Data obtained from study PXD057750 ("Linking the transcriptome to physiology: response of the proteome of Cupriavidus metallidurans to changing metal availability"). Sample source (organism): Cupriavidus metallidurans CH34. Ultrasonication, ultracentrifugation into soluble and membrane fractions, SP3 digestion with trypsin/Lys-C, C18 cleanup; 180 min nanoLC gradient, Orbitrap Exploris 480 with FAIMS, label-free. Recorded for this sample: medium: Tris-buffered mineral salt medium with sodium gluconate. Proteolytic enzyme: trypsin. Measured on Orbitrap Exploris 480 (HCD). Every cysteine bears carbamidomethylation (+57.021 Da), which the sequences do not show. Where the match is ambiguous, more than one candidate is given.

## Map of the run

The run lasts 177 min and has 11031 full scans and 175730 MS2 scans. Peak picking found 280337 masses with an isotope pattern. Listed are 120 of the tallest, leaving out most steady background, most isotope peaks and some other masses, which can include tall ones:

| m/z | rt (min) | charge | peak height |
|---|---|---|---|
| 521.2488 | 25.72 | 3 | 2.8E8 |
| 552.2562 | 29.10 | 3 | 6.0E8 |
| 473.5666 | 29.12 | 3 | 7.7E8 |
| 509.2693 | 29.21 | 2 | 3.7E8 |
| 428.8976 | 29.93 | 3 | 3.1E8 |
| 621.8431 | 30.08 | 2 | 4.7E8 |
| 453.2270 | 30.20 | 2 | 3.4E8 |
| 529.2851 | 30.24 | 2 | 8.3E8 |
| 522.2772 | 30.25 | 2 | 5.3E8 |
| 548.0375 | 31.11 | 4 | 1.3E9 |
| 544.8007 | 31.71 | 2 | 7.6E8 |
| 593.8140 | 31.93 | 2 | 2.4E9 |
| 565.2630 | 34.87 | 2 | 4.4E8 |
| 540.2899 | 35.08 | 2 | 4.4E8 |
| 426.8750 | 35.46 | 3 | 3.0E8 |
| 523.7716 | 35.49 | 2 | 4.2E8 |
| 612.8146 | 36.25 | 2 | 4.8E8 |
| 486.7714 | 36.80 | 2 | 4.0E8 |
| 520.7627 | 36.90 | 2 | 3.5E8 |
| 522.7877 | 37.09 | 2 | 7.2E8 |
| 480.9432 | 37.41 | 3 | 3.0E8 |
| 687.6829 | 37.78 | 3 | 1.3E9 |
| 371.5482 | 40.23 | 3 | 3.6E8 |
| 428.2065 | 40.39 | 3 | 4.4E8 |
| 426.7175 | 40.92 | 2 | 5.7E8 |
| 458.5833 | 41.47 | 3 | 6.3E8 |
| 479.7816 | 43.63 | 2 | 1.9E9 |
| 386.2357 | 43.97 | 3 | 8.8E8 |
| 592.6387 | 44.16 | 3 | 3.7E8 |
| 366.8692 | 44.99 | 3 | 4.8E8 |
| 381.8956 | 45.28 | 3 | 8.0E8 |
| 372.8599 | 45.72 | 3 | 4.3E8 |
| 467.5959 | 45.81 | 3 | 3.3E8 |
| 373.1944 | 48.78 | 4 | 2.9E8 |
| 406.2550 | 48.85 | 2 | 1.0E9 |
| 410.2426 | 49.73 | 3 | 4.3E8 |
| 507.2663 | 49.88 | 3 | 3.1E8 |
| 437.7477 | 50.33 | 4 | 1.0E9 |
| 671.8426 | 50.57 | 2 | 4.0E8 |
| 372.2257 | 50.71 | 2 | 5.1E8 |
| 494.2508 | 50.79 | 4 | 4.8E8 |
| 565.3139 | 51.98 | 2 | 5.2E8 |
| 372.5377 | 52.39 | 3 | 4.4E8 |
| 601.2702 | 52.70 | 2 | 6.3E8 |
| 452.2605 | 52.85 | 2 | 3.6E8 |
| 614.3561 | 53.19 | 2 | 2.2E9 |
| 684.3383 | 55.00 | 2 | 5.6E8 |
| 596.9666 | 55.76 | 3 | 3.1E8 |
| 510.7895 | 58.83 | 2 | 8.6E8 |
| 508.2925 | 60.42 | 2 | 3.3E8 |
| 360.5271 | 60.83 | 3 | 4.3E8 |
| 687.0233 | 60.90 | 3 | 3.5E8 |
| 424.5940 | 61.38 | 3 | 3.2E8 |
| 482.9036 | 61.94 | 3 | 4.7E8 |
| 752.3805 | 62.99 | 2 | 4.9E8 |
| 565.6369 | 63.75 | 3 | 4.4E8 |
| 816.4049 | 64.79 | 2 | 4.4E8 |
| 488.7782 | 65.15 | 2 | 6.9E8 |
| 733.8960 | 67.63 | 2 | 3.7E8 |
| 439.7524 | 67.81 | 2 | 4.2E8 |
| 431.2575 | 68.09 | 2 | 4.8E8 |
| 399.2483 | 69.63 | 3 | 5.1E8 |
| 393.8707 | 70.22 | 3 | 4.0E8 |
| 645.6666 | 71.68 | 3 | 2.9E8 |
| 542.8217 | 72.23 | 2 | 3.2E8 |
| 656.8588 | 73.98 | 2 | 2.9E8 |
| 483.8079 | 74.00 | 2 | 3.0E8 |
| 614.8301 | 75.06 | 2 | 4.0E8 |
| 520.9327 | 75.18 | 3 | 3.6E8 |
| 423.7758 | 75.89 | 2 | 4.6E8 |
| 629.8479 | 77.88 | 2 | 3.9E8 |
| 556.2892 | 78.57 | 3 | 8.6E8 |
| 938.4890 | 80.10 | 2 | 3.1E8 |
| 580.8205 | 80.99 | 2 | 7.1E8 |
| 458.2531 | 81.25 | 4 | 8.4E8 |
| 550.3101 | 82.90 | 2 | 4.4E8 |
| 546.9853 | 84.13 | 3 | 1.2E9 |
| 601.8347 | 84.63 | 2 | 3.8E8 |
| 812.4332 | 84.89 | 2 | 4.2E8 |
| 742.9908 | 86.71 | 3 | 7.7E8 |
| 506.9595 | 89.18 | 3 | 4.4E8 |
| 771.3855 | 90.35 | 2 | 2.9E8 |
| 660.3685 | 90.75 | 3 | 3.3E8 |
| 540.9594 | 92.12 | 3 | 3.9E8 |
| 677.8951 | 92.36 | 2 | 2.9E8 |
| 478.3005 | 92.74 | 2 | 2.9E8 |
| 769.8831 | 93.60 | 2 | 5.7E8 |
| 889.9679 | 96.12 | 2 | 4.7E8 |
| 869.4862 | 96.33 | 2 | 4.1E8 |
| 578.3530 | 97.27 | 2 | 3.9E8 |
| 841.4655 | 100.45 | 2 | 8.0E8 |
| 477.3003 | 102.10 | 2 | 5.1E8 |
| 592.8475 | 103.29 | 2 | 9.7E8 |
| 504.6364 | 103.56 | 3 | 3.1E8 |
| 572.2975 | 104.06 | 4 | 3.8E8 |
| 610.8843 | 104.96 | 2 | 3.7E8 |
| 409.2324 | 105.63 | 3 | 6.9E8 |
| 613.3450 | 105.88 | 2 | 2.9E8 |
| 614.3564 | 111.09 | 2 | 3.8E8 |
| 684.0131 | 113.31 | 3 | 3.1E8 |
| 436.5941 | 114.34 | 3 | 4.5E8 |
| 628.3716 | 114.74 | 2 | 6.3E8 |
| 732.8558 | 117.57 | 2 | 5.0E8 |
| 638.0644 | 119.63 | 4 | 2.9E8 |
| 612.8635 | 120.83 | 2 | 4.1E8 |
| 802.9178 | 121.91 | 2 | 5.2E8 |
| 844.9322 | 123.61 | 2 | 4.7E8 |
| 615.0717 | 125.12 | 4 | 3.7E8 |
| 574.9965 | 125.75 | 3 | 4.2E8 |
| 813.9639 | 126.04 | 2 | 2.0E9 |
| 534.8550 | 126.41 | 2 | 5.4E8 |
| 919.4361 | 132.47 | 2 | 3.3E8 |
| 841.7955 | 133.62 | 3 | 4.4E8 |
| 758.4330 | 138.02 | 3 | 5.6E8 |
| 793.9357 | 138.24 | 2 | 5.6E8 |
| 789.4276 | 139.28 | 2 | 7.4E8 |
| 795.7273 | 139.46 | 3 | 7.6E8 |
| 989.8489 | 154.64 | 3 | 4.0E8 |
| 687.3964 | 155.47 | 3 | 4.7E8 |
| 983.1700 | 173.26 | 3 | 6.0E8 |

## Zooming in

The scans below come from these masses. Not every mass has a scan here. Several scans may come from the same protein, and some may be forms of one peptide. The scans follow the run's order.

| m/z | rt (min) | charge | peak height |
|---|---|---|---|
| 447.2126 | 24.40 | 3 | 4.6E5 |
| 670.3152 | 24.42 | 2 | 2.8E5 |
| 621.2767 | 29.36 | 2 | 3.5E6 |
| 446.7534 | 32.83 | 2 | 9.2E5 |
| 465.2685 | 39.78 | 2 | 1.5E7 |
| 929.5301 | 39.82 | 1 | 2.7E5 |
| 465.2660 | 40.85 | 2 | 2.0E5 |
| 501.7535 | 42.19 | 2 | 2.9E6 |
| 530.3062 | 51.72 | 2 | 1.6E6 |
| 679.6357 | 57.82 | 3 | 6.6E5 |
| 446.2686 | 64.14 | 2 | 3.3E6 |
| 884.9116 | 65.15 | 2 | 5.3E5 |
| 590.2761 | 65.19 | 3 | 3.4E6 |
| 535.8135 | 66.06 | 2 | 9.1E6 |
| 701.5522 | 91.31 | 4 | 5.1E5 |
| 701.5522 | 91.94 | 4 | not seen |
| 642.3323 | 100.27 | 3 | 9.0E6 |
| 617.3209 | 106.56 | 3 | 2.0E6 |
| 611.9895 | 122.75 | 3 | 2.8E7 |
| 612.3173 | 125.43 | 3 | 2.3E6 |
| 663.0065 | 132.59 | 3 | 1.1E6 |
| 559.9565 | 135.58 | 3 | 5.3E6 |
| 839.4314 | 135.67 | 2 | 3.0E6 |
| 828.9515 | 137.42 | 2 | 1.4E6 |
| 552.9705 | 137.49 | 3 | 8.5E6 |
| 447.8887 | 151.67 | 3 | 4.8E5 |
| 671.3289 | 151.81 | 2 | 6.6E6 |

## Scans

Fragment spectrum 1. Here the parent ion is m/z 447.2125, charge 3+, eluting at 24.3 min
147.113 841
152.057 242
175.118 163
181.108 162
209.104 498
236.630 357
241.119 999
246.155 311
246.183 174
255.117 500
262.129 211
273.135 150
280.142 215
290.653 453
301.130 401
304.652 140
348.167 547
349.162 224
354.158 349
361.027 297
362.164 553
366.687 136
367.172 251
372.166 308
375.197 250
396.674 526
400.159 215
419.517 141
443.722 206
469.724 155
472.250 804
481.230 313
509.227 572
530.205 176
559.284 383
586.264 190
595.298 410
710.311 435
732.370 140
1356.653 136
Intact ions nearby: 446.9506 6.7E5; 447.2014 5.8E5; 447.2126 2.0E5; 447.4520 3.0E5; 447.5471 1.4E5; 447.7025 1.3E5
Match: HAASLDDASPEAR
Certainty: confident
From: Integration host factor subunit alpha (ihfA, Q1LP74)
Explained peaks: y(4) (472.250); b(2) (209.104); b(7) (710.311); y(5) (559.284); y(4)++ (236.630); y(2) (246.155); b(4) (367.172); y(3) (375.197); b(4)-H2O (349.162); b(3) (280.142); b(3)-H2O (262.129); y(1) (175.118); a(2) (181.108)

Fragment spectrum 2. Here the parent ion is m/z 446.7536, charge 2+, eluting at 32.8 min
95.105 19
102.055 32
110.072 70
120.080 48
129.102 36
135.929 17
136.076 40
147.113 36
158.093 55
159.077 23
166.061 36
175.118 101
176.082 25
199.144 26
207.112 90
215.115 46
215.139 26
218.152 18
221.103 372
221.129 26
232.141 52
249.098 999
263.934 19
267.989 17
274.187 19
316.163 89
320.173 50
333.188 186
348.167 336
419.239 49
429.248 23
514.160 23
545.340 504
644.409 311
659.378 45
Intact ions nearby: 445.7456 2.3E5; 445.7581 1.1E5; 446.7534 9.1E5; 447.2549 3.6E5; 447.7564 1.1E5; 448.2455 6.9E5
Match: [Gln->pyro-Glu]-QHVVITGR
Certainty: confident
From: Corrinoid adenosyltransferase (btuR, Q1LJL7)
Explained peaks: b(2) (249.098); y(5) (545.340); a(2) (221.103); b(3) (348.167); y(6) (644.409); y(3) (333.188); y(1) (175.118); y(3)-NH3 (316.163); imm(H) (110.072); y(1)-NH3 (158.093); y(2) (232.141); a(3) (320.173); y(2)-NH3 (215.115); int VV (199.144); int IT (215.139); y(4)-NH3 (429.248); int TG (159.077)

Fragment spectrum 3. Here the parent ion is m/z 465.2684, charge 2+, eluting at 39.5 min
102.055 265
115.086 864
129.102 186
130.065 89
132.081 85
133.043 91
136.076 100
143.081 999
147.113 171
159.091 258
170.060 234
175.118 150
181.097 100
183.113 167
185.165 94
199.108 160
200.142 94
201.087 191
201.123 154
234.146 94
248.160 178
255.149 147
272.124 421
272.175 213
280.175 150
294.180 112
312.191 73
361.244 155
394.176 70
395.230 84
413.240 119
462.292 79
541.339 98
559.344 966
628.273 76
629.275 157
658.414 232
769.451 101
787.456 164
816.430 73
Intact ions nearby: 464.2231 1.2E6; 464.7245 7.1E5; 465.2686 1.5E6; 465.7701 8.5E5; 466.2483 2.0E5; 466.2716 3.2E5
Match: AAEVPTLTK
Certainty: confident
From: Integration host factor subunit alpha (ihfA, Q1LP74)
Explained peaks: b(2) (143.081); y(5) (559.344); a(2) (115.086); b(3) (272.124); imm(E) (102.055); y(6) (658.414); int AE (201.087); y(1)-H2O (129.102); y(2) (248.160); y(1) (147.113); y(7) (787.456); int PT (199.108); y(3) (361.244); y(5)++ (280.175); int PTLT (413.240); int PTL-H2O (294.180); y(7)-H2O (769.451); int PT-H2O (181.097); y(5)-H2O (541.339); y(4) (462.292); int PTL (312.191)

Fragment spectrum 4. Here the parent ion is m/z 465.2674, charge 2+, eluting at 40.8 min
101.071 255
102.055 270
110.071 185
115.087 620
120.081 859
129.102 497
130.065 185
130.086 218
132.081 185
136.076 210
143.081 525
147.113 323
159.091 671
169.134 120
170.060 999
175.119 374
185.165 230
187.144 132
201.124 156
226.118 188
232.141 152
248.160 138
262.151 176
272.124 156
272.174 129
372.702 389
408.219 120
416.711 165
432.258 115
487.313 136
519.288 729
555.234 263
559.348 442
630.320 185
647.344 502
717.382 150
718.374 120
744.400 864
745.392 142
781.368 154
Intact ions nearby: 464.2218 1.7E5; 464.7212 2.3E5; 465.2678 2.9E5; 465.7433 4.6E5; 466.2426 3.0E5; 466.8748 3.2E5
Same precursor as scan 3. Recurring here: that scan's b(2), b(3), y(1), y(2) and y(5).
Match: AAEVPTLTK
Certainty: confident
From: Integration host factor subunit alpha (ihfA, Q1LP74)
Explained peaks: a(2) (115.087); b(2) (143.081); y(1)-H2O (129.102); y(5) (559.348); y(1) (147.113); imm(E) (102.055); y(1)-NH3 (130.086); b(3) (272.124); y(2) (248.160)
Likely interfering peptide: WPQSSLGR [z=2] - y(1) (175.119); y(2) (232.141); y(4) (432.258); y(5) (519.288); y(6) (647.344); y(7) (744.400)

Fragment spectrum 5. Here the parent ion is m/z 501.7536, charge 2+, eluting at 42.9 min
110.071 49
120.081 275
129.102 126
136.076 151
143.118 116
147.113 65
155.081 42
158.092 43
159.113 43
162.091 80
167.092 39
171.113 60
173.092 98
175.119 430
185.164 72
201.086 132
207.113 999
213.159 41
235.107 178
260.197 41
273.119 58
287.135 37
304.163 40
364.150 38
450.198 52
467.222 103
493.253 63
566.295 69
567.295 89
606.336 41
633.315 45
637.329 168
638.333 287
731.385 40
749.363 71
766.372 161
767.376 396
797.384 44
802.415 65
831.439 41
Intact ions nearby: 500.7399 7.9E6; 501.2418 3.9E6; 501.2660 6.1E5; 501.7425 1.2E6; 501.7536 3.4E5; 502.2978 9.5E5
Match: AEAAWEVAR
Certainty: fairly confident
From: Corrinoid adenosyltransferase (btuR, Q1LJL7)
Explained peaks: y(1) (175.119); b(2) (201.086); a(2) (173.092); y(7) (802.415); y(1)-NH3 (158.092); y(6) (731.385)
Likely interfering peptide: SFEAVYER [z=2] - b(2) (235.107); y(2) (304.163); b(3) (364.150); y(3) (467.222); y(4) (566.295); y(5) (637.329); y(6) (766.372)

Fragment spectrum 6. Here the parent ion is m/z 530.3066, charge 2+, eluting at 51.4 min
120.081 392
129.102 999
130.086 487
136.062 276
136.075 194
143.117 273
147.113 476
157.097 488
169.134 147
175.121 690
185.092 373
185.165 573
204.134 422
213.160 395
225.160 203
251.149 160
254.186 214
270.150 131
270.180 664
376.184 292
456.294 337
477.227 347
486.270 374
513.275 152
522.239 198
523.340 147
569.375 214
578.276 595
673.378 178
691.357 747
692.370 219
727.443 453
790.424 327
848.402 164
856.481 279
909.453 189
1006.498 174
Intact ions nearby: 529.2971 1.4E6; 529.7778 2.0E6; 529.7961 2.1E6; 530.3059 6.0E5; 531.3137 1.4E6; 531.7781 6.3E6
Match: GVIVITTGN[Deamidated]GK
Certainty: confident
From: Corrinoid adenosyltransferase (btuR, Q1LJL7)
Explained peaks: a(2) (129.102); y(7) (691.357); b(3) (270.180); y(6) (578.276); int VI-CO (185.165); b(2) (157.097); y(1)-NH3 (130.086); y(1) (147.113); y(2) (204.134); int VI (213.160); y(5) (477.227); y(8) (790.424); y(4) (376.184); b(9) (856.481)

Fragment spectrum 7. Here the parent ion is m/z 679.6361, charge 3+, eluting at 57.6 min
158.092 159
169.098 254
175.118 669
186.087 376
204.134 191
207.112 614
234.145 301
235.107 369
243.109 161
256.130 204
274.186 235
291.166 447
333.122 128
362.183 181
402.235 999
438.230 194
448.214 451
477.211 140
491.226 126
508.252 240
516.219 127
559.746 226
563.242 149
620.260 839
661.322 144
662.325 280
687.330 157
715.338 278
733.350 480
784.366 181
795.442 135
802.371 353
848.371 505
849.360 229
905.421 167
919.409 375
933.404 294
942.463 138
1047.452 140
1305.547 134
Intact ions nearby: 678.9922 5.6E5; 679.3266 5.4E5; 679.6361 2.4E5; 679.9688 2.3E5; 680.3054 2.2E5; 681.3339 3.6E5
Match: NDRDTISMNAADLGDASDR
Certainty: confident
From: Integration host factor subunit alpha (ihfA, Q1LP74)
Explained peaks: y(6) (620.260); y(1) (175.118); y(8) (848.371); y(7) (733.350); y(4) (448.214); int NA (186.087); y(9) (919.409); b(7) (802.371); b(8) (933.404); b(6) (715.338); b(10)++ (559.746); b(7)-H2O (784.366); y(1)-NH3 (158.092); y(5) (563.242); b(9) (1047.452); y(13)-NH3 (1305.547); int SMN (333.122)

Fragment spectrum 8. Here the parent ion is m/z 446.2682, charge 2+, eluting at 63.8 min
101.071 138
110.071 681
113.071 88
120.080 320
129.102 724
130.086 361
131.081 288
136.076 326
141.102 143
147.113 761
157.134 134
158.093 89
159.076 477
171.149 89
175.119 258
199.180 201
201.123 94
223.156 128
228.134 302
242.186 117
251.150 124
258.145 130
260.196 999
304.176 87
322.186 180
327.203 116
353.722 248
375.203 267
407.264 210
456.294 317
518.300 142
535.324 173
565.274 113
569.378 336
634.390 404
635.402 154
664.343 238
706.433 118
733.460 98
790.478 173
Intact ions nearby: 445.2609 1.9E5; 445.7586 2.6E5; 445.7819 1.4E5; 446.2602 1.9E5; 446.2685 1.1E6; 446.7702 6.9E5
Match: TGVVQFIK
Certainty: confident
From: Corrinoid adenosyltransferase (btuR, Q1LJL7)
Explained peaks: y(2) (260.196); y(1) (147.113); y(1)-H2O (129.102); b(2) (159.076); y(5) (634.390); y(1)-NH3 (130.086); imm(F) (120.080); int VQ (228.134); a(2) (131.081); int VQF (375.203); y(3) (407.264); y(4) (535.324); y(7) (790.478); y(4)-NH3 (518.300); imm(Q) (101.071); b(3) (258.145); y(2)-H2O (242.186); int VVQ (327.203); y(6) (733.460)

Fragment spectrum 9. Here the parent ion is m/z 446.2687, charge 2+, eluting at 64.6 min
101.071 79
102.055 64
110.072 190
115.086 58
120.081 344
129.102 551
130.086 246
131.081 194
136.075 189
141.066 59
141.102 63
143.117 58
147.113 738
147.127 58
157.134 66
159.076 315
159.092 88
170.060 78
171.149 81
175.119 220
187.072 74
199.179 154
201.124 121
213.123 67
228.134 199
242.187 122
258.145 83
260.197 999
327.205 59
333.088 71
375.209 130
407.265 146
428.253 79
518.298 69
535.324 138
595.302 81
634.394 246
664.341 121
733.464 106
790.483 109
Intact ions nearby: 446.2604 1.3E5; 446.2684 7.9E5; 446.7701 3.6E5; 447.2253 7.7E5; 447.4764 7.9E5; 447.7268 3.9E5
Same precursor as scan 8. Recurring here: scan 8's b(3), y(1), y(2), y(3), y(4), y(5), y(6) and y(7).
Match: TGVVQFIK
Certainty: confident
From: Corrinoid adenosyltransferase (btuR, Q1LJL7)
Explained peaks: y(2) (260.197); y(1) (147.113); y(1)-H2O (129.102); imm(F) (120.081); b(2) (159.076); y(1)-NH3 (130.086); y(5) (634.394); int VQ (228.134); a(2) (131.081); y(3) (407.265); y(4) (535.324); y(2)-H2O (242.187); y(7) (790.483); y(6) (733.464); b(3) (258.145); imm(Q) (101.071); y(4)-NH3 (518.298); int VVQ (327.205); b(2)-H2O (141.066)

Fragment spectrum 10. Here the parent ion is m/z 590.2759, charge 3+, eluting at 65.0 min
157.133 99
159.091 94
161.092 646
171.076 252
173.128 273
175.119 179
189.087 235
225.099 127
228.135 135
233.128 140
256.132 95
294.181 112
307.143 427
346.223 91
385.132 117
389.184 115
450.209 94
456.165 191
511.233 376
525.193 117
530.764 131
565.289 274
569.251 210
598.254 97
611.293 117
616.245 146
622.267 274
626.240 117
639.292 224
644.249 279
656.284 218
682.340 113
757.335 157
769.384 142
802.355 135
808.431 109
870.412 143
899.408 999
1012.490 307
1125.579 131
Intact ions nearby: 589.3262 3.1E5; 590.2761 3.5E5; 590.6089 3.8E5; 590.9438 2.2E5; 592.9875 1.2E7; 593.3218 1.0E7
Match: TSACSHILPYQGFCK
Certainty: confident
From: Uncharacterized protein (Rmet_3222, Q1LID2)
Explained peaks: y(7) (899.408); a(2) (161.092); y(2) (307.143); y(4) (511.233); y(8) (1012.490); b(6) (644.249); y(5)-NH3 (622.267); b(2)-H2O (171.076); b(2) (189.087); y(5) (639.292); int ACSH (456.165); b(7) (757.335); b(8) (870.412); y(6) (802.355); y(9) (1125.579); int SH (225.099); b(6)-H2O (626.240); int CSH (385.132); int PYQ (389.184); y(7)++ (450.209)

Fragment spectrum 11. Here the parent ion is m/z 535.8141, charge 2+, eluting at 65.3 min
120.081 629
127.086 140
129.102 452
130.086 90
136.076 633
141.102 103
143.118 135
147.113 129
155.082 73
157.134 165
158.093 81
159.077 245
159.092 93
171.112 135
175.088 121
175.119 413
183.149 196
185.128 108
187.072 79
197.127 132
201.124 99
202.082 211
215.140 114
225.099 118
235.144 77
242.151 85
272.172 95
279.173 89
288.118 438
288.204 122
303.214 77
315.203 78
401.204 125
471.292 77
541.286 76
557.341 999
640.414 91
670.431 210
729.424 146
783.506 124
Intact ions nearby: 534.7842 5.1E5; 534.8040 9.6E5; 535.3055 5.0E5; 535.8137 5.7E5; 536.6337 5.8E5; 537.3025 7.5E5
Match: TGEIIPITAR
Certainty: confident
From: Integration host factor subunit alpha (ihfA, Q1LP74)
Explained peaks: y(5) (557.341); b(3) (288.118); y(1) (175.119); b(2) (159.077); y(6) (670.431); b(4) (401.204); y(7) (783.506); y(5)++ (279.173); y(1)-NH3 (158.093)

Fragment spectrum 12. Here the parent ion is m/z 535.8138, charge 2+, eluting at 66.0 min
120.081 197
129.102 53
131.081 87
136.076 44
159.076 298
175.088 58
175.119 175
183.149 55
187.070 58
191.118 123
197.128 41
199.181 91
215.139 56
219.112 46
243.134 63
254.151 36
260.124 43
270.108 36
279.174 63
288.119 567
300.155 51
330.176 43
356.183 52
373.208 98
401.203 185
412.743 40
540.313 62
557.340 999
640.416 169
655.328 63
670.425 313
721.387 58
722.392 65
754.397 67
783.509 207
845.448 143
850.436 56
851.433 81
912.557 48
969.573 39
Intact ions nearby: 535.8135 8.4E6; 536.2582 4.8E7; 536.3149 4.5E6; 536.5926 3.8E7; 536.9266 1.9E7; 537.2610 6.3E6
The same precursor as scan 11. The peaks in common include that scan's b(2), b(3), b(4), y(1), y(5), y(5)++, y(6) and y(7).
Match: TGEIIPITAR
Certainty: confident
From: Integration host factor subunit alpha (ihfA, Q1LP74)
Explained peaks: y(5) (557.340); b(3) (288.119); y(6) (670.425); b(2) (159.076); y(7) (783.509); b(4) (401.203); y(1) (175.119); a(4) (373.208); a(2) (131.081); int EI (243.134); y(5)++ (279.174); y(5)-NH3 (540.313); int GE (187.070); int IT (215.139); int GEI (300.155); y(8) (912.557); y(3)-NH3 (330.176); a(3) (260.124); int IT-H2O (197.128); y(9) (969.573); b(3)-H2O (270.108)

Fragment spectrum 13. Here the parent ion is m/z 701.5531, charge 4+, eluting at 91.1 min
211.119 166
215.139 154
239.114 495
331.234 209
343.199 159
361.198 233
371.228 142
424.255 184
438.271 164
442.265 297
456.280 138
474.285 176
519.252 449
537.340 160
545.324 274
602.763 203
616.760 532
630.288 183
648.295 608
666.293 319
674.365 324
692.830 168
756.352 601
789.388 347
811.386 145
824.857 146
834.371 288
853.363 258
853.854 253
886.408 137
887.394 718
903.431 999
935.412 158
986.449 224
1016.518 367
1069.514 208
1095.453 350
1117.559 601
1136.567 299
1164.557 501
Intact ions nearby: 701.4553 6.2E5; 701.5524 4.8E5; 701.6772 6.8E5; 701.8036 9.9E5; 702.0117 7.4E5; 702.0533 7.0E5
Match: RFPEECEFHVMGEGYTWETQDR
Certainty: fairly confident
From: Corrinoid adenosyltransferase (btuR, Q1LJL7)
Explained peaks: y(5) (648.295); b(9)++ (616.760); y(4) (519.252); b(8) (1095.453); b(10)++ (666.293); y(6) (834.371); b(14)++ (853.363); y(5)-H2O (630.288); y(7) (935.412)

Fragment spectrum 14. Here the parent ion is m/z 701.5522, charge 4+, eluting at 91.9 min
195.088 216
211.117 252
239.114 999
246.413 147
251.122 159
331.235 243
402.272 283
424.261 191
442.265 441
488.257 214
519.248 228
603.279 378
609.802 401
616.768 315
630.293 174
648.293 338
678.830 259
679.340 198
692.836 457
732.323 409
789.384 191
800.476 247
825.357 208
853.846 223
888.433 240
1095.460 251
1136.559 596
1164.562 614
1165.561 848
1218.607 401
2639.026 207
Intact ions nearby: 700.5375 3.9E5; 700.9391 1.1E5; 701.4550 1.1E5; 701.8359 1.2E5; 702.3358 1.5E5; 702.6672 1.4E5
Same precursor as scan 13. Recurring here: that scan's b(8), b(9)++, y(4) and y(5).
Match: RFPEECEFHVMGEGYTWETQDR
Certainty: tentative
From: Corrinoid adenosyltransferase (btuR, Q1LJL7), if the peptide is right
Explained peaks: y(5) (648.293); b(9)++ (616.768); b(8) (1095.460); y(4) (519.248); y(5)-H2O (630.293); y(4)-H2O++ (251.122)

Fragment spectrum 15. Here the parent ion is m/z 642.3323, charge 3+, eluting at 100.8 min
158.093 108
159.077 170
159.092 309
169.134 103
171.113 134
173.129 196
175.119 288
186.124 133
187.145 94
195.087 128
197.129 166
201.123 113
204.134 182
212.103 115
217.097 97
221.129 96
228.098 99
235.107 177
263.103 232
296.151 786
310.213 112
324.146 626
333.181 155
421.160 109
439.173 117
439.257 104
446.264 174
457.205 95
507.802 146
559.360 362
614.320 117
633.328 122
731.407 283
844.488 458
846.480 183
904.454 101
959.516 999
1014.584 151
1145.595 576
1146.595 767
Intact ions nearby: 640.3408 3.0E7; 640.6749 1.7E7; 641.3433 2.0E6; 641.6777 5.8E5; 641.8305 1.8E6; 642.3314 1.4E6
Match: no peptide assigned

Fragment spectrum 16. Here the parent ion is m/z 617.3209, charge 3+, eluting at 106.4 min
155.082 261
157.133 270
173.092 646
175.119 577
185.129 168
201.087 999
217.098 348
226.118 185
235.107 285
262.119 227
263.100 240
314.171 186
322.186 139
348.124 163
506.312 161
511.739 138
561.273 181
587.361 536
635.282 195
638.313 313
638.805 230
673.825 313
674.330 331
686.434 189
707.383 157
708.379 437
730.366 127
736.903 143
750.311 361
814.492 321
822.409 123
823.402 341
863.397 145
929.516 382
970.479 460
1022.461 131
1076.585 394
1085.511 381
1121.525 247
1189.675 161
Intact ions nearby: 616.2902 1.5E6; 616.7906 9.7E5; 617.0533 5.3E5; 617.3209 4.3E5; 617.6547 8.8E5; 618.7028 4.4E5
Match: AELAEM[Oxidation]LFDQVGLNKR
Certainty: confident
From: Integration host factor subunit alpha (ihfA, Q1LP74)
Explained peaks: b(2) (201.087); a(2) (173.092); y(1) (175.119); y(5) (587.361); y(9) (1076.585); y(8) (929.516); y(7) (814.492); y(6) (686.434); b(3) (314.171); int AEM[Oxidation] (348.124); y(10) (1189.675)

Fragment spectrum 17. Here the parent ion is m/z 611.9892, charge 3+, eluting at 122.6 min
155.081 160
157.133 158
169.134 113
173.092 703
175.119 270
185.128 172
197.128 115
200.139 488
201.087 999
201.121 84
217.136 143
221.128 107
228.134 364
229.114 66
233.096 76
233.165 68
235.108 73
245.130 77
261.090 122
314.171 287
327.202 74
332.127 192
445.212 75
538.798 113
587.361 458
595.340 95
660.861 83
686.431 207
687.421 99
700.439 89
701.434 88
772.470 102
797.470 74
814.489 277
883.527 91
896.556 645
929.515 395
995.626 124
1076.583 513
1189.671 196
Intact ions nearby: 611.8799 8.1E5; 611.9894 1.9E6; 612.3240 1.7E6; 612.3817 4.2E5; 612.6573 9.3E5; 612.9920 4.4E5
Relative to scan 16, this peptide measures about 16.00 Da lighter. The peaks in common include scan 16's b(3), y(1), y(5), y(6), y(7), y(8), y(9) and y(10).
Match: AELAEMLFDQVGLNKR
Certainty: confident
From: Integration host factor subunit alpha (ihfA, Q1LP74)
Explained peaks: b(2) (201.087); a(2) (173.092); y(9) (1076.583); y(5) (587.361); y(8) (929.515); b(3) (314.171); y(7) (814.489); y(1) (175.119); y(6) (686.431); y(10) (1189.671); int AEM (332.127); int LA (185.128); int LA-CO (157.133); int ML-CO (217.136); int EM (261.090); y(9)++ (538.798); y(10)++ (595.340); y(11)++ (660.861); int ML (245.130); int EM-CO (233.096); int LAEM (445.212); y(7)-NH3 (797.470)
Likely interfering peptide: NIVPVLIEGLR [z=2] - b(2) (228.134); b(3) (327.202); y(6) (700.439); y(8) (896.556); y(9) (995.626)

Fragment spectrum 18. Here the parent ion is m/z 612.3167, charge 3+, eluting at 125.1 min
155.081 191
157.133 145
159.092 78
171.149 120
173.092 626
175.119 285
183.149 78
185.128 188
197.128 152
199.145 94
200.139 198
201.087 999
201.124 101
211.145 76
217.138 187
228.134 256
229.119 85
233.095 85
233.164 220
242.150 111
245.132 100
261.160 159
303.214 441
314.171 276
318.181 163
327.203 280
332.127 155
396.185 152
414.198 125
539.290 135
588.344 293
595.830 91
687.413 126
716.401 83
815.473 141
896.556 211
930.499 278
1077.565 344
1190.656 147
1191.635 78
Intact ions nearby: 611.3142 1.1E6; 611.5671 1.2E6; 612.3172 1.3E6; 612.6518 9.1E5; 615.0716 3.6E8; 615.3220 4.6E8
Compared with scan 17, this peptide measures about 0.98 Da heavier. Shared peaks include that scan's b(2), b(3) and y(1). Moved by the same mass: that scan's y(5) to 588.344, y(6) to 687.413, y(7) to 815.473, y(8) to 930.499, y(9) to 1077.565.
Match: AELAEMLFDQVGLN[Deamidated]KR
Certainty: confident
From: Integration host factor subunit alpha (ihfA, Q1LP74)
Explained peaks: b(2) (201.087); a(2) (173.092); y(2) (303.214); y(9) (1077.565); y(5) (588.344); y(1) (175.119); y(8) (930.499); b(3) (314.171); int QV (228.134); int LF-CO (233.164); int QV-CO (200.139); int LA (185.128); int ML-CO (217.138); int LF (261.160); int AEM (332.127); y(10) (1190.656); int LA-CO (157.133); y(7) (815.473); y(9)++ (539.290); y(6) (687.413); int LN[Deamidated]-CO (201.124); int ML (245.132); y(10)++ (595.830); int LN[Deamidated] (229.119)

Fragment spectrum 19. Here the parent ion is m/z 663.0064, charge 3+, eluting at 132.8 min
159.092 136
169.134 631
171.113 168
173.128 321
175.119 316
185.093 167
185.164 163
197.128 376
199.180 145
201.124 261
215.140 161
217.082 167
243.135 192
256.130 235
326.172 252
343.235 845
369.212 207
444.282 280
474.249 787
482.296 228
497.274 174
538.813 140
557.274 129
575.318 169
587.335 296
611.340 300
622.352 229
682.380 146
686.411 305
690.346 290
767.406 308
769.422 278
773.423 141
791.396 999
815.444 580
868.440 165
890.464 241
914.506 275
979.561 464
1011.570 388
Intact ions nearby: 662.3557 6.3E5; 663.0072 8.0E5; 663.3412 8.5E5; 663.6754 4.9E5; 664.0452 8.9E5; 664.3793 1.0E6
Match: GAPSALIEAADTVTDMTPVK
Certainty: fairly confident
From: Corrinoid adenosyltransferase (btuR, Q1LJL7)
Explained peaks: y(7) (791.396); y(3) (343.235); int PSALIE (611.340); y(6) (690.346); y(4) (444.282); y(8) (890.464); int APS (256.130); int PSALI (482.296); int PSAL (369.212); b(6) (497.274); y(5) (575.318)

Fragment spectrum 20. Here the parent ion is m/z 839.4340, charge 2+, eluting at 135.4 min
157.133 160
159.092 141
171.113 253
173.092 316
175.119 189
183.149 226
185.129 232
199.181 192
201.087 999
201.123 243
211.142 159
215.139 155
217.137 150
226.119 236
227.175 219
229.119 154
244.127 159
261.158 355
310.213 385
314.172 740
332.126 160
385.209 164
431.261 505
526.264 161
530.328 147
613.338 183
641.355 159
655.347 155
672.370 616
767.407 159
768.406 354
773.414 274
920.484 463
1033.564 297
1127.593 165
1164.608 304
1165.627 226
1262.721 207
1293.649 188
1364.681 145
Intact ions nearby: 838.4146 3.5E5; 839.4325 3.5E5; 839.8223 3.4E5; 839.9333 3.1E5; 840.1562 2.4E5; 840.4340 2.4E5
Against scan 17, this peptide measures about 156.09 Da lighter. Recurring here: that scan's b(2) and b(3). Moved by the same mass: scan 17's y(5) to 431.261 (y(4) here), y(6) to 530.328 (y(5) here), y(8) to 773.414 (y(7) here), y(9) to 920.484 (y(8) here), y(10) to 1033.564 (y(9) here).
Match: AELAEMLFDQVGLNK
Certainty: fairly confident
From: Integration host factor subunit alpha (ihfA, Q1LP74)
Explained peaks: b(2) (201.087); b(3) (314.172); y(4) (431.261); y(8) (920.484); y(2) (261.158); a(2) (173.092); y(10) (1164.608); y(9) (1033.564); y(7) (773.414); int GL (171.113); int LA (185.129); y(11) (1293.649); b(4) (385.209); int LA-CO (157.133); int AEM (332.126); y(2)-NH3 (244.127); y(6)-NH3 (641.355); y(5) (530.328); y(12) (1364.681)

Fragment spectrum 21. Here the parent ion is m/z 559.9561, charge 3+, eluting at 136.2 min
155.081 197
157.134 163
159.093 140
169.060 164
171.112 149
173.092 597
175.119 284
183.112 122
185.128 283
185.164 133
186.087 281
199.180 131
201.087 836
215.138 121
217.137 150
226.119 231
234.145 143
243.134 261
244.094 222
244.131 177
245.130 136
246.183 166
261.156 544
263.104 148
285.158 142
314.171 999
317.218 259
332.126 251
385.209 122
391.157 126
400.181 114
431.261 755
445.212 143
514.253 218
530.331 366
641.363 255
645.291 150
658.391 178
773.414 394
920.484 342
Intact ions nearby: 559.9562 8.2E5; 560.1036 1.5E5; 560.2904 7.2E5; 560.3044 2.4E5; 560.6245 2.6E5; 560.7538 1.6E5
Same neutral mass as scan 20, in a different charge state. Recurring here: that scan's b(2), b(3), b(4), y(2), y(4), y(5), y(7) and y(8).
Match: AELAEMLFDQVGLNK
Certainty: confident
From: Integration host factor subunit alpha (ihfA, Q1LP74)
Explained peaks: b(3) (314.171); b(2) (201.087); y(4) (431.261); a(2) (173.092); y(2) (261.156); y(7) (773.414); y(5) (530.331); y(8) (920.484); int LA (185.128); int EL (243.134); y(6)-NH3 (641.363); int AEM (332.126); int DQ (244.094); b(5) (514.253); y(6) (658.391); y(2)-NH3 (244.131); int LA-CO (157.134); int ML-CO (217.137); b(6) (645.291); int GL (171.112); int FD (263.104); int LAEM (445.212); int QVG (285.158); int ML (245.130); b(4) (385.209); int EL-CO (215.138); int DQVG (400.181)

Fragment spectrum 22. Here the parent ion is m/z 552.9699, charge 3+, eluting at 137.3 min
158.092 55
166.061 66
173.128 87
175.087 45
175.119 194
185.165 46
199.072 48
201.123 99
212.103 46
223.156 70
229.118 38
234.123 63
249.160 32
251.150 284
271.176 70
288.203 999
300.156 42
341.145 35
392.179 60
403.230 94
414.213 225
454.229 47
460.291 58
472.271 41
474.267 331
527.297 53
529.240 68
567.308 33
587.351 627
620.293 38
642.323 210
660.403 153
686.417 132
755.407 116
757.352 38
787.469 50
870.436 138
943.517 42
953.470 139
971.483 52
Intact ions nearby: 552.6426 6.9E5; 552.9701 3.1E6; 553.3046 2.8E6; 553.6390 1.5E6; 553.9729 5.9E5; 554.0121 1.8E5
Match: LHYLDLDTVIADLR
Certainty: confident
From: Corrinoid adenosyltransferase (btuR, Q1LJL7)
Explained peaks: y(2) (288.203); y(5) (587.351); y(4) (474.267); b(2) (251.150); b(3) (414.213); b(5) (642.323); y(1) (175.119); b(8)-H2O (953.470); b(7) (870.436); y(6) (686.417); b(6) (755.407); int TV (201.123); y(3) (403.230); int TV-CO (173.128); y(2)-NH3 (271.176); a(2) (223.156); int HYLD (529.240); int YLD (392.179); y(1)-NH3 (158.092); b(4) (527.297); b(8) (971.483); y(7) (787.469); int IAD (300.156); int LD (229.118)

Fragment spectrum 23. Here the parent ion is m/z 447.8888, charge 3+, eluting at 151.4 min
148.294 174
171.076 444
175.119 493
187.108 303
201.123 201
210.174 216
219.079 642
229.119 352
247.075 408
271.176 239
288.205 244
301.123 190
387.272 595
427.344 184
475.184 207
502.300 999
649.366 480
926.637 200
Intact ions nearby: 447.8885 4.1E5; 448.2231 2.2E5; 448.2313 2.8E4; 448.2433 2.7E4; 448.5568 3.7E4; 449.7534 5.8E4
Match: DMVEAFFDVIR
Certainty: confident
From: Integration host factor subunit alpha (ihfA, Q1LP74)
Explained peaks: y(4) (502.300); a(2) (219.079); y(3) (387.272); y(1) (175.119); y(5) (649.366); b(2) (247.075); int VE (229.119); y(2) (288.205); y(2)-NH3 (271.176); b(4) (475.184); int VE-CO (201.123)

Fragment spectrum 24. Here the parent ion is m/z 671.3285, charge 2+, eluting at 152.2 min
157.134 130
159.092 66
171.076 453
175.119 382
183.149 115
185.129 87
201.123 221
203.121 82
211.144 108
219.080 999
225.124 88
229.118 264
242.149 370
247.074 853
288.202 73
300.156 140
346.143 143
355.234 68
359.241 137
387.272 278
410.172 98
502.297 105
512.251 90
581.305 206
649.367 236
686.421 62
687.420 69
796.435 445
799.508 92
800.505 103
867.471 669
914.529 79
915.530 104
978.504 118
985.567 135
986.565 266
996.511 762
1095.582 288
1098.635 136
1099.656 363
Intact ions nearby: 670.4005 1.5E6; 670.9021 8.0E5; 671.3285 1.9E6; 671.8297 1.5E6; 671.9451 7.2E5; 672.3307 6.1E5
Same neutral mass as scan 23, in a different charge state. Shared peaks include that scan's b(2), y(1), y(2), y(3), y(4) and y(5).
Match: DMVEAFFDVIR
Certainty: confident
From: Integration host factor subunit alpha (ihfA, Q1LP74)
Explained peaks: a(2) (219.080); b(2) (247.074); y(8) (996.511); y(7) (867.471); y(6) (796.435); y(1) (175.119); y(9) (1095.582); y(3) (387.272); int VE (229.118); y(5) (649.367); int VE-CO (201.123); b(3) (346.143); int VEA (300.156); y(8)-H2O (978.504); y(4) (502.297); int FFD (410.172); y(2) (288.202)
Likely interfering peptide: IQIADLVLDLAR [z=2] - b(2) (242.149); b(3) (355.234); y(3) (359.241); y(6) (686.421); y(7) (799.508); y(8) (914.529); y(9) (985.567)

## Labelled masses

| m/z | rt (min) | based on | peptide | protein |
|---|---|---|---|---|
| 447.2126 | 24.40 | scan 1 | HAASLDDASPEAR | ihfA |
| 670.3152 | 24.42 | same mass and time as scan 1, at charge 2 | HAASLDDASPEAR | ihfA |
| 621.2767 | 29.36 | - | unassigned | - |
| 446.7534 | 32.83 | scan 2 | [Gln->pyro-Glu]-QHVVITGR | btuR |
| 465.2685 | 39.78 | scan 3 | AAEVPTLTK | ihfA |
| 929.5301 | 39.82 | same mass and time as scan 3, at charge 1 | AAEVPTLTK | ihfA |
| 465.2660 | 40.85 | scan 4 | AAEVPTLTK | ihfA |
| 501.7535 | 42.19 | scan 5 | AEAAWEVAR | btuR |
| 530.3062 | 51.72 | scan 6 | GVIVITTGN[Deamidated]GK | btuR |
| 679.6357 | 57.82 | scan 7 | NDRDTISMNAADLGDASDR | ihfA |
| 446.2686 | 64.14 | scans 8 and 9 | TGVVQFIK | btuR |
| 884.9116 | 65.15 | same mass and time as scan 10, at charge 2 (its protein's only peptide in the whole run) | TSACSHILPYQGFCK | Uncharacterized protein (Q1LID2) (rests on one peptide) |
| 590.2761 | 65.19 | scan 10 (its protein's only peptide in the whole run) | TSACSHILPYQGFCK | Uncharacterized protein (Q1LID2) (rests on one peptide) |
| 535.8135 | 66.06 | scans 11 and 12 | TGEIIPITAR | ihfA |
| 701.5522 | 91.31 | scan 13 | RFPEECEFHVMGEGYTWETQDR | btuR |
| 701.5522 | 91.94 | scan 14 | RFPEECEFHVMGEGYTWETQDR (uncertain) | btuR, if the peptide is right |
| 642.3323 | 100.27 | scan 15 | unassigned | - |
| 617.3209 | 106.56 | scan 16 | AELAEM[Oxidation]LFDQVGLNKR | ihfA |
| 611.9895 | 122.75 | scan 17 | AELAEMLFDQVGLNKR | ihfA |
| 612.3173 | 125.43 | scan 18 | AELAEMLFDQVGLN[Deamidated]KR | ihfA |
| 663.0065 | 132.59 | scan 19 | GAPSALIEAADTVTDMTPVK | btuR |
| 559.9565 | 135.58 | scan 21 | AELAEMLFDQVGLNK | ihfA |
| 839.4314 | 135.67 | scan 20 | AELAEMLFDQVGLNK | ihfA |
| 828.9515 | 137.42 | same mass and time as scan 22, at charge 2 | LHYLDLDTVIADLR | btuR |
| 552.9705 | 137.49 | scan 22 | LHYLDLDTVIADLR | btuR |
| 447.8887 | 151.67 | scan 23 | DMVEAFFDVIR | ihfA |
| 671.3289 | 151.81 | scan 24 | DMVEAFFDVIR | ihfA |

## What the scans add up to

- Scans 1, 3, 4, 7, 11, 12, 16, 17, 18, 20, 21, 23 and 24: 7 peptides of Integration host factor subunit alpha (ihfA, Q1LP74). These scans cover residues 2-58, 62-72 and 104-113 of its 136 residues.
- Scans 2, 5, 6, 8, 9, 13, 19 and 22: 7 peptides of Corrinoid adenosyltransferase (btuR, Q1LJL7). These scans cover residues 40-50, 70-77, 90-111, 118-126, 148-161 and 167-194 of its 209 residues. Scan 14 may belong here too.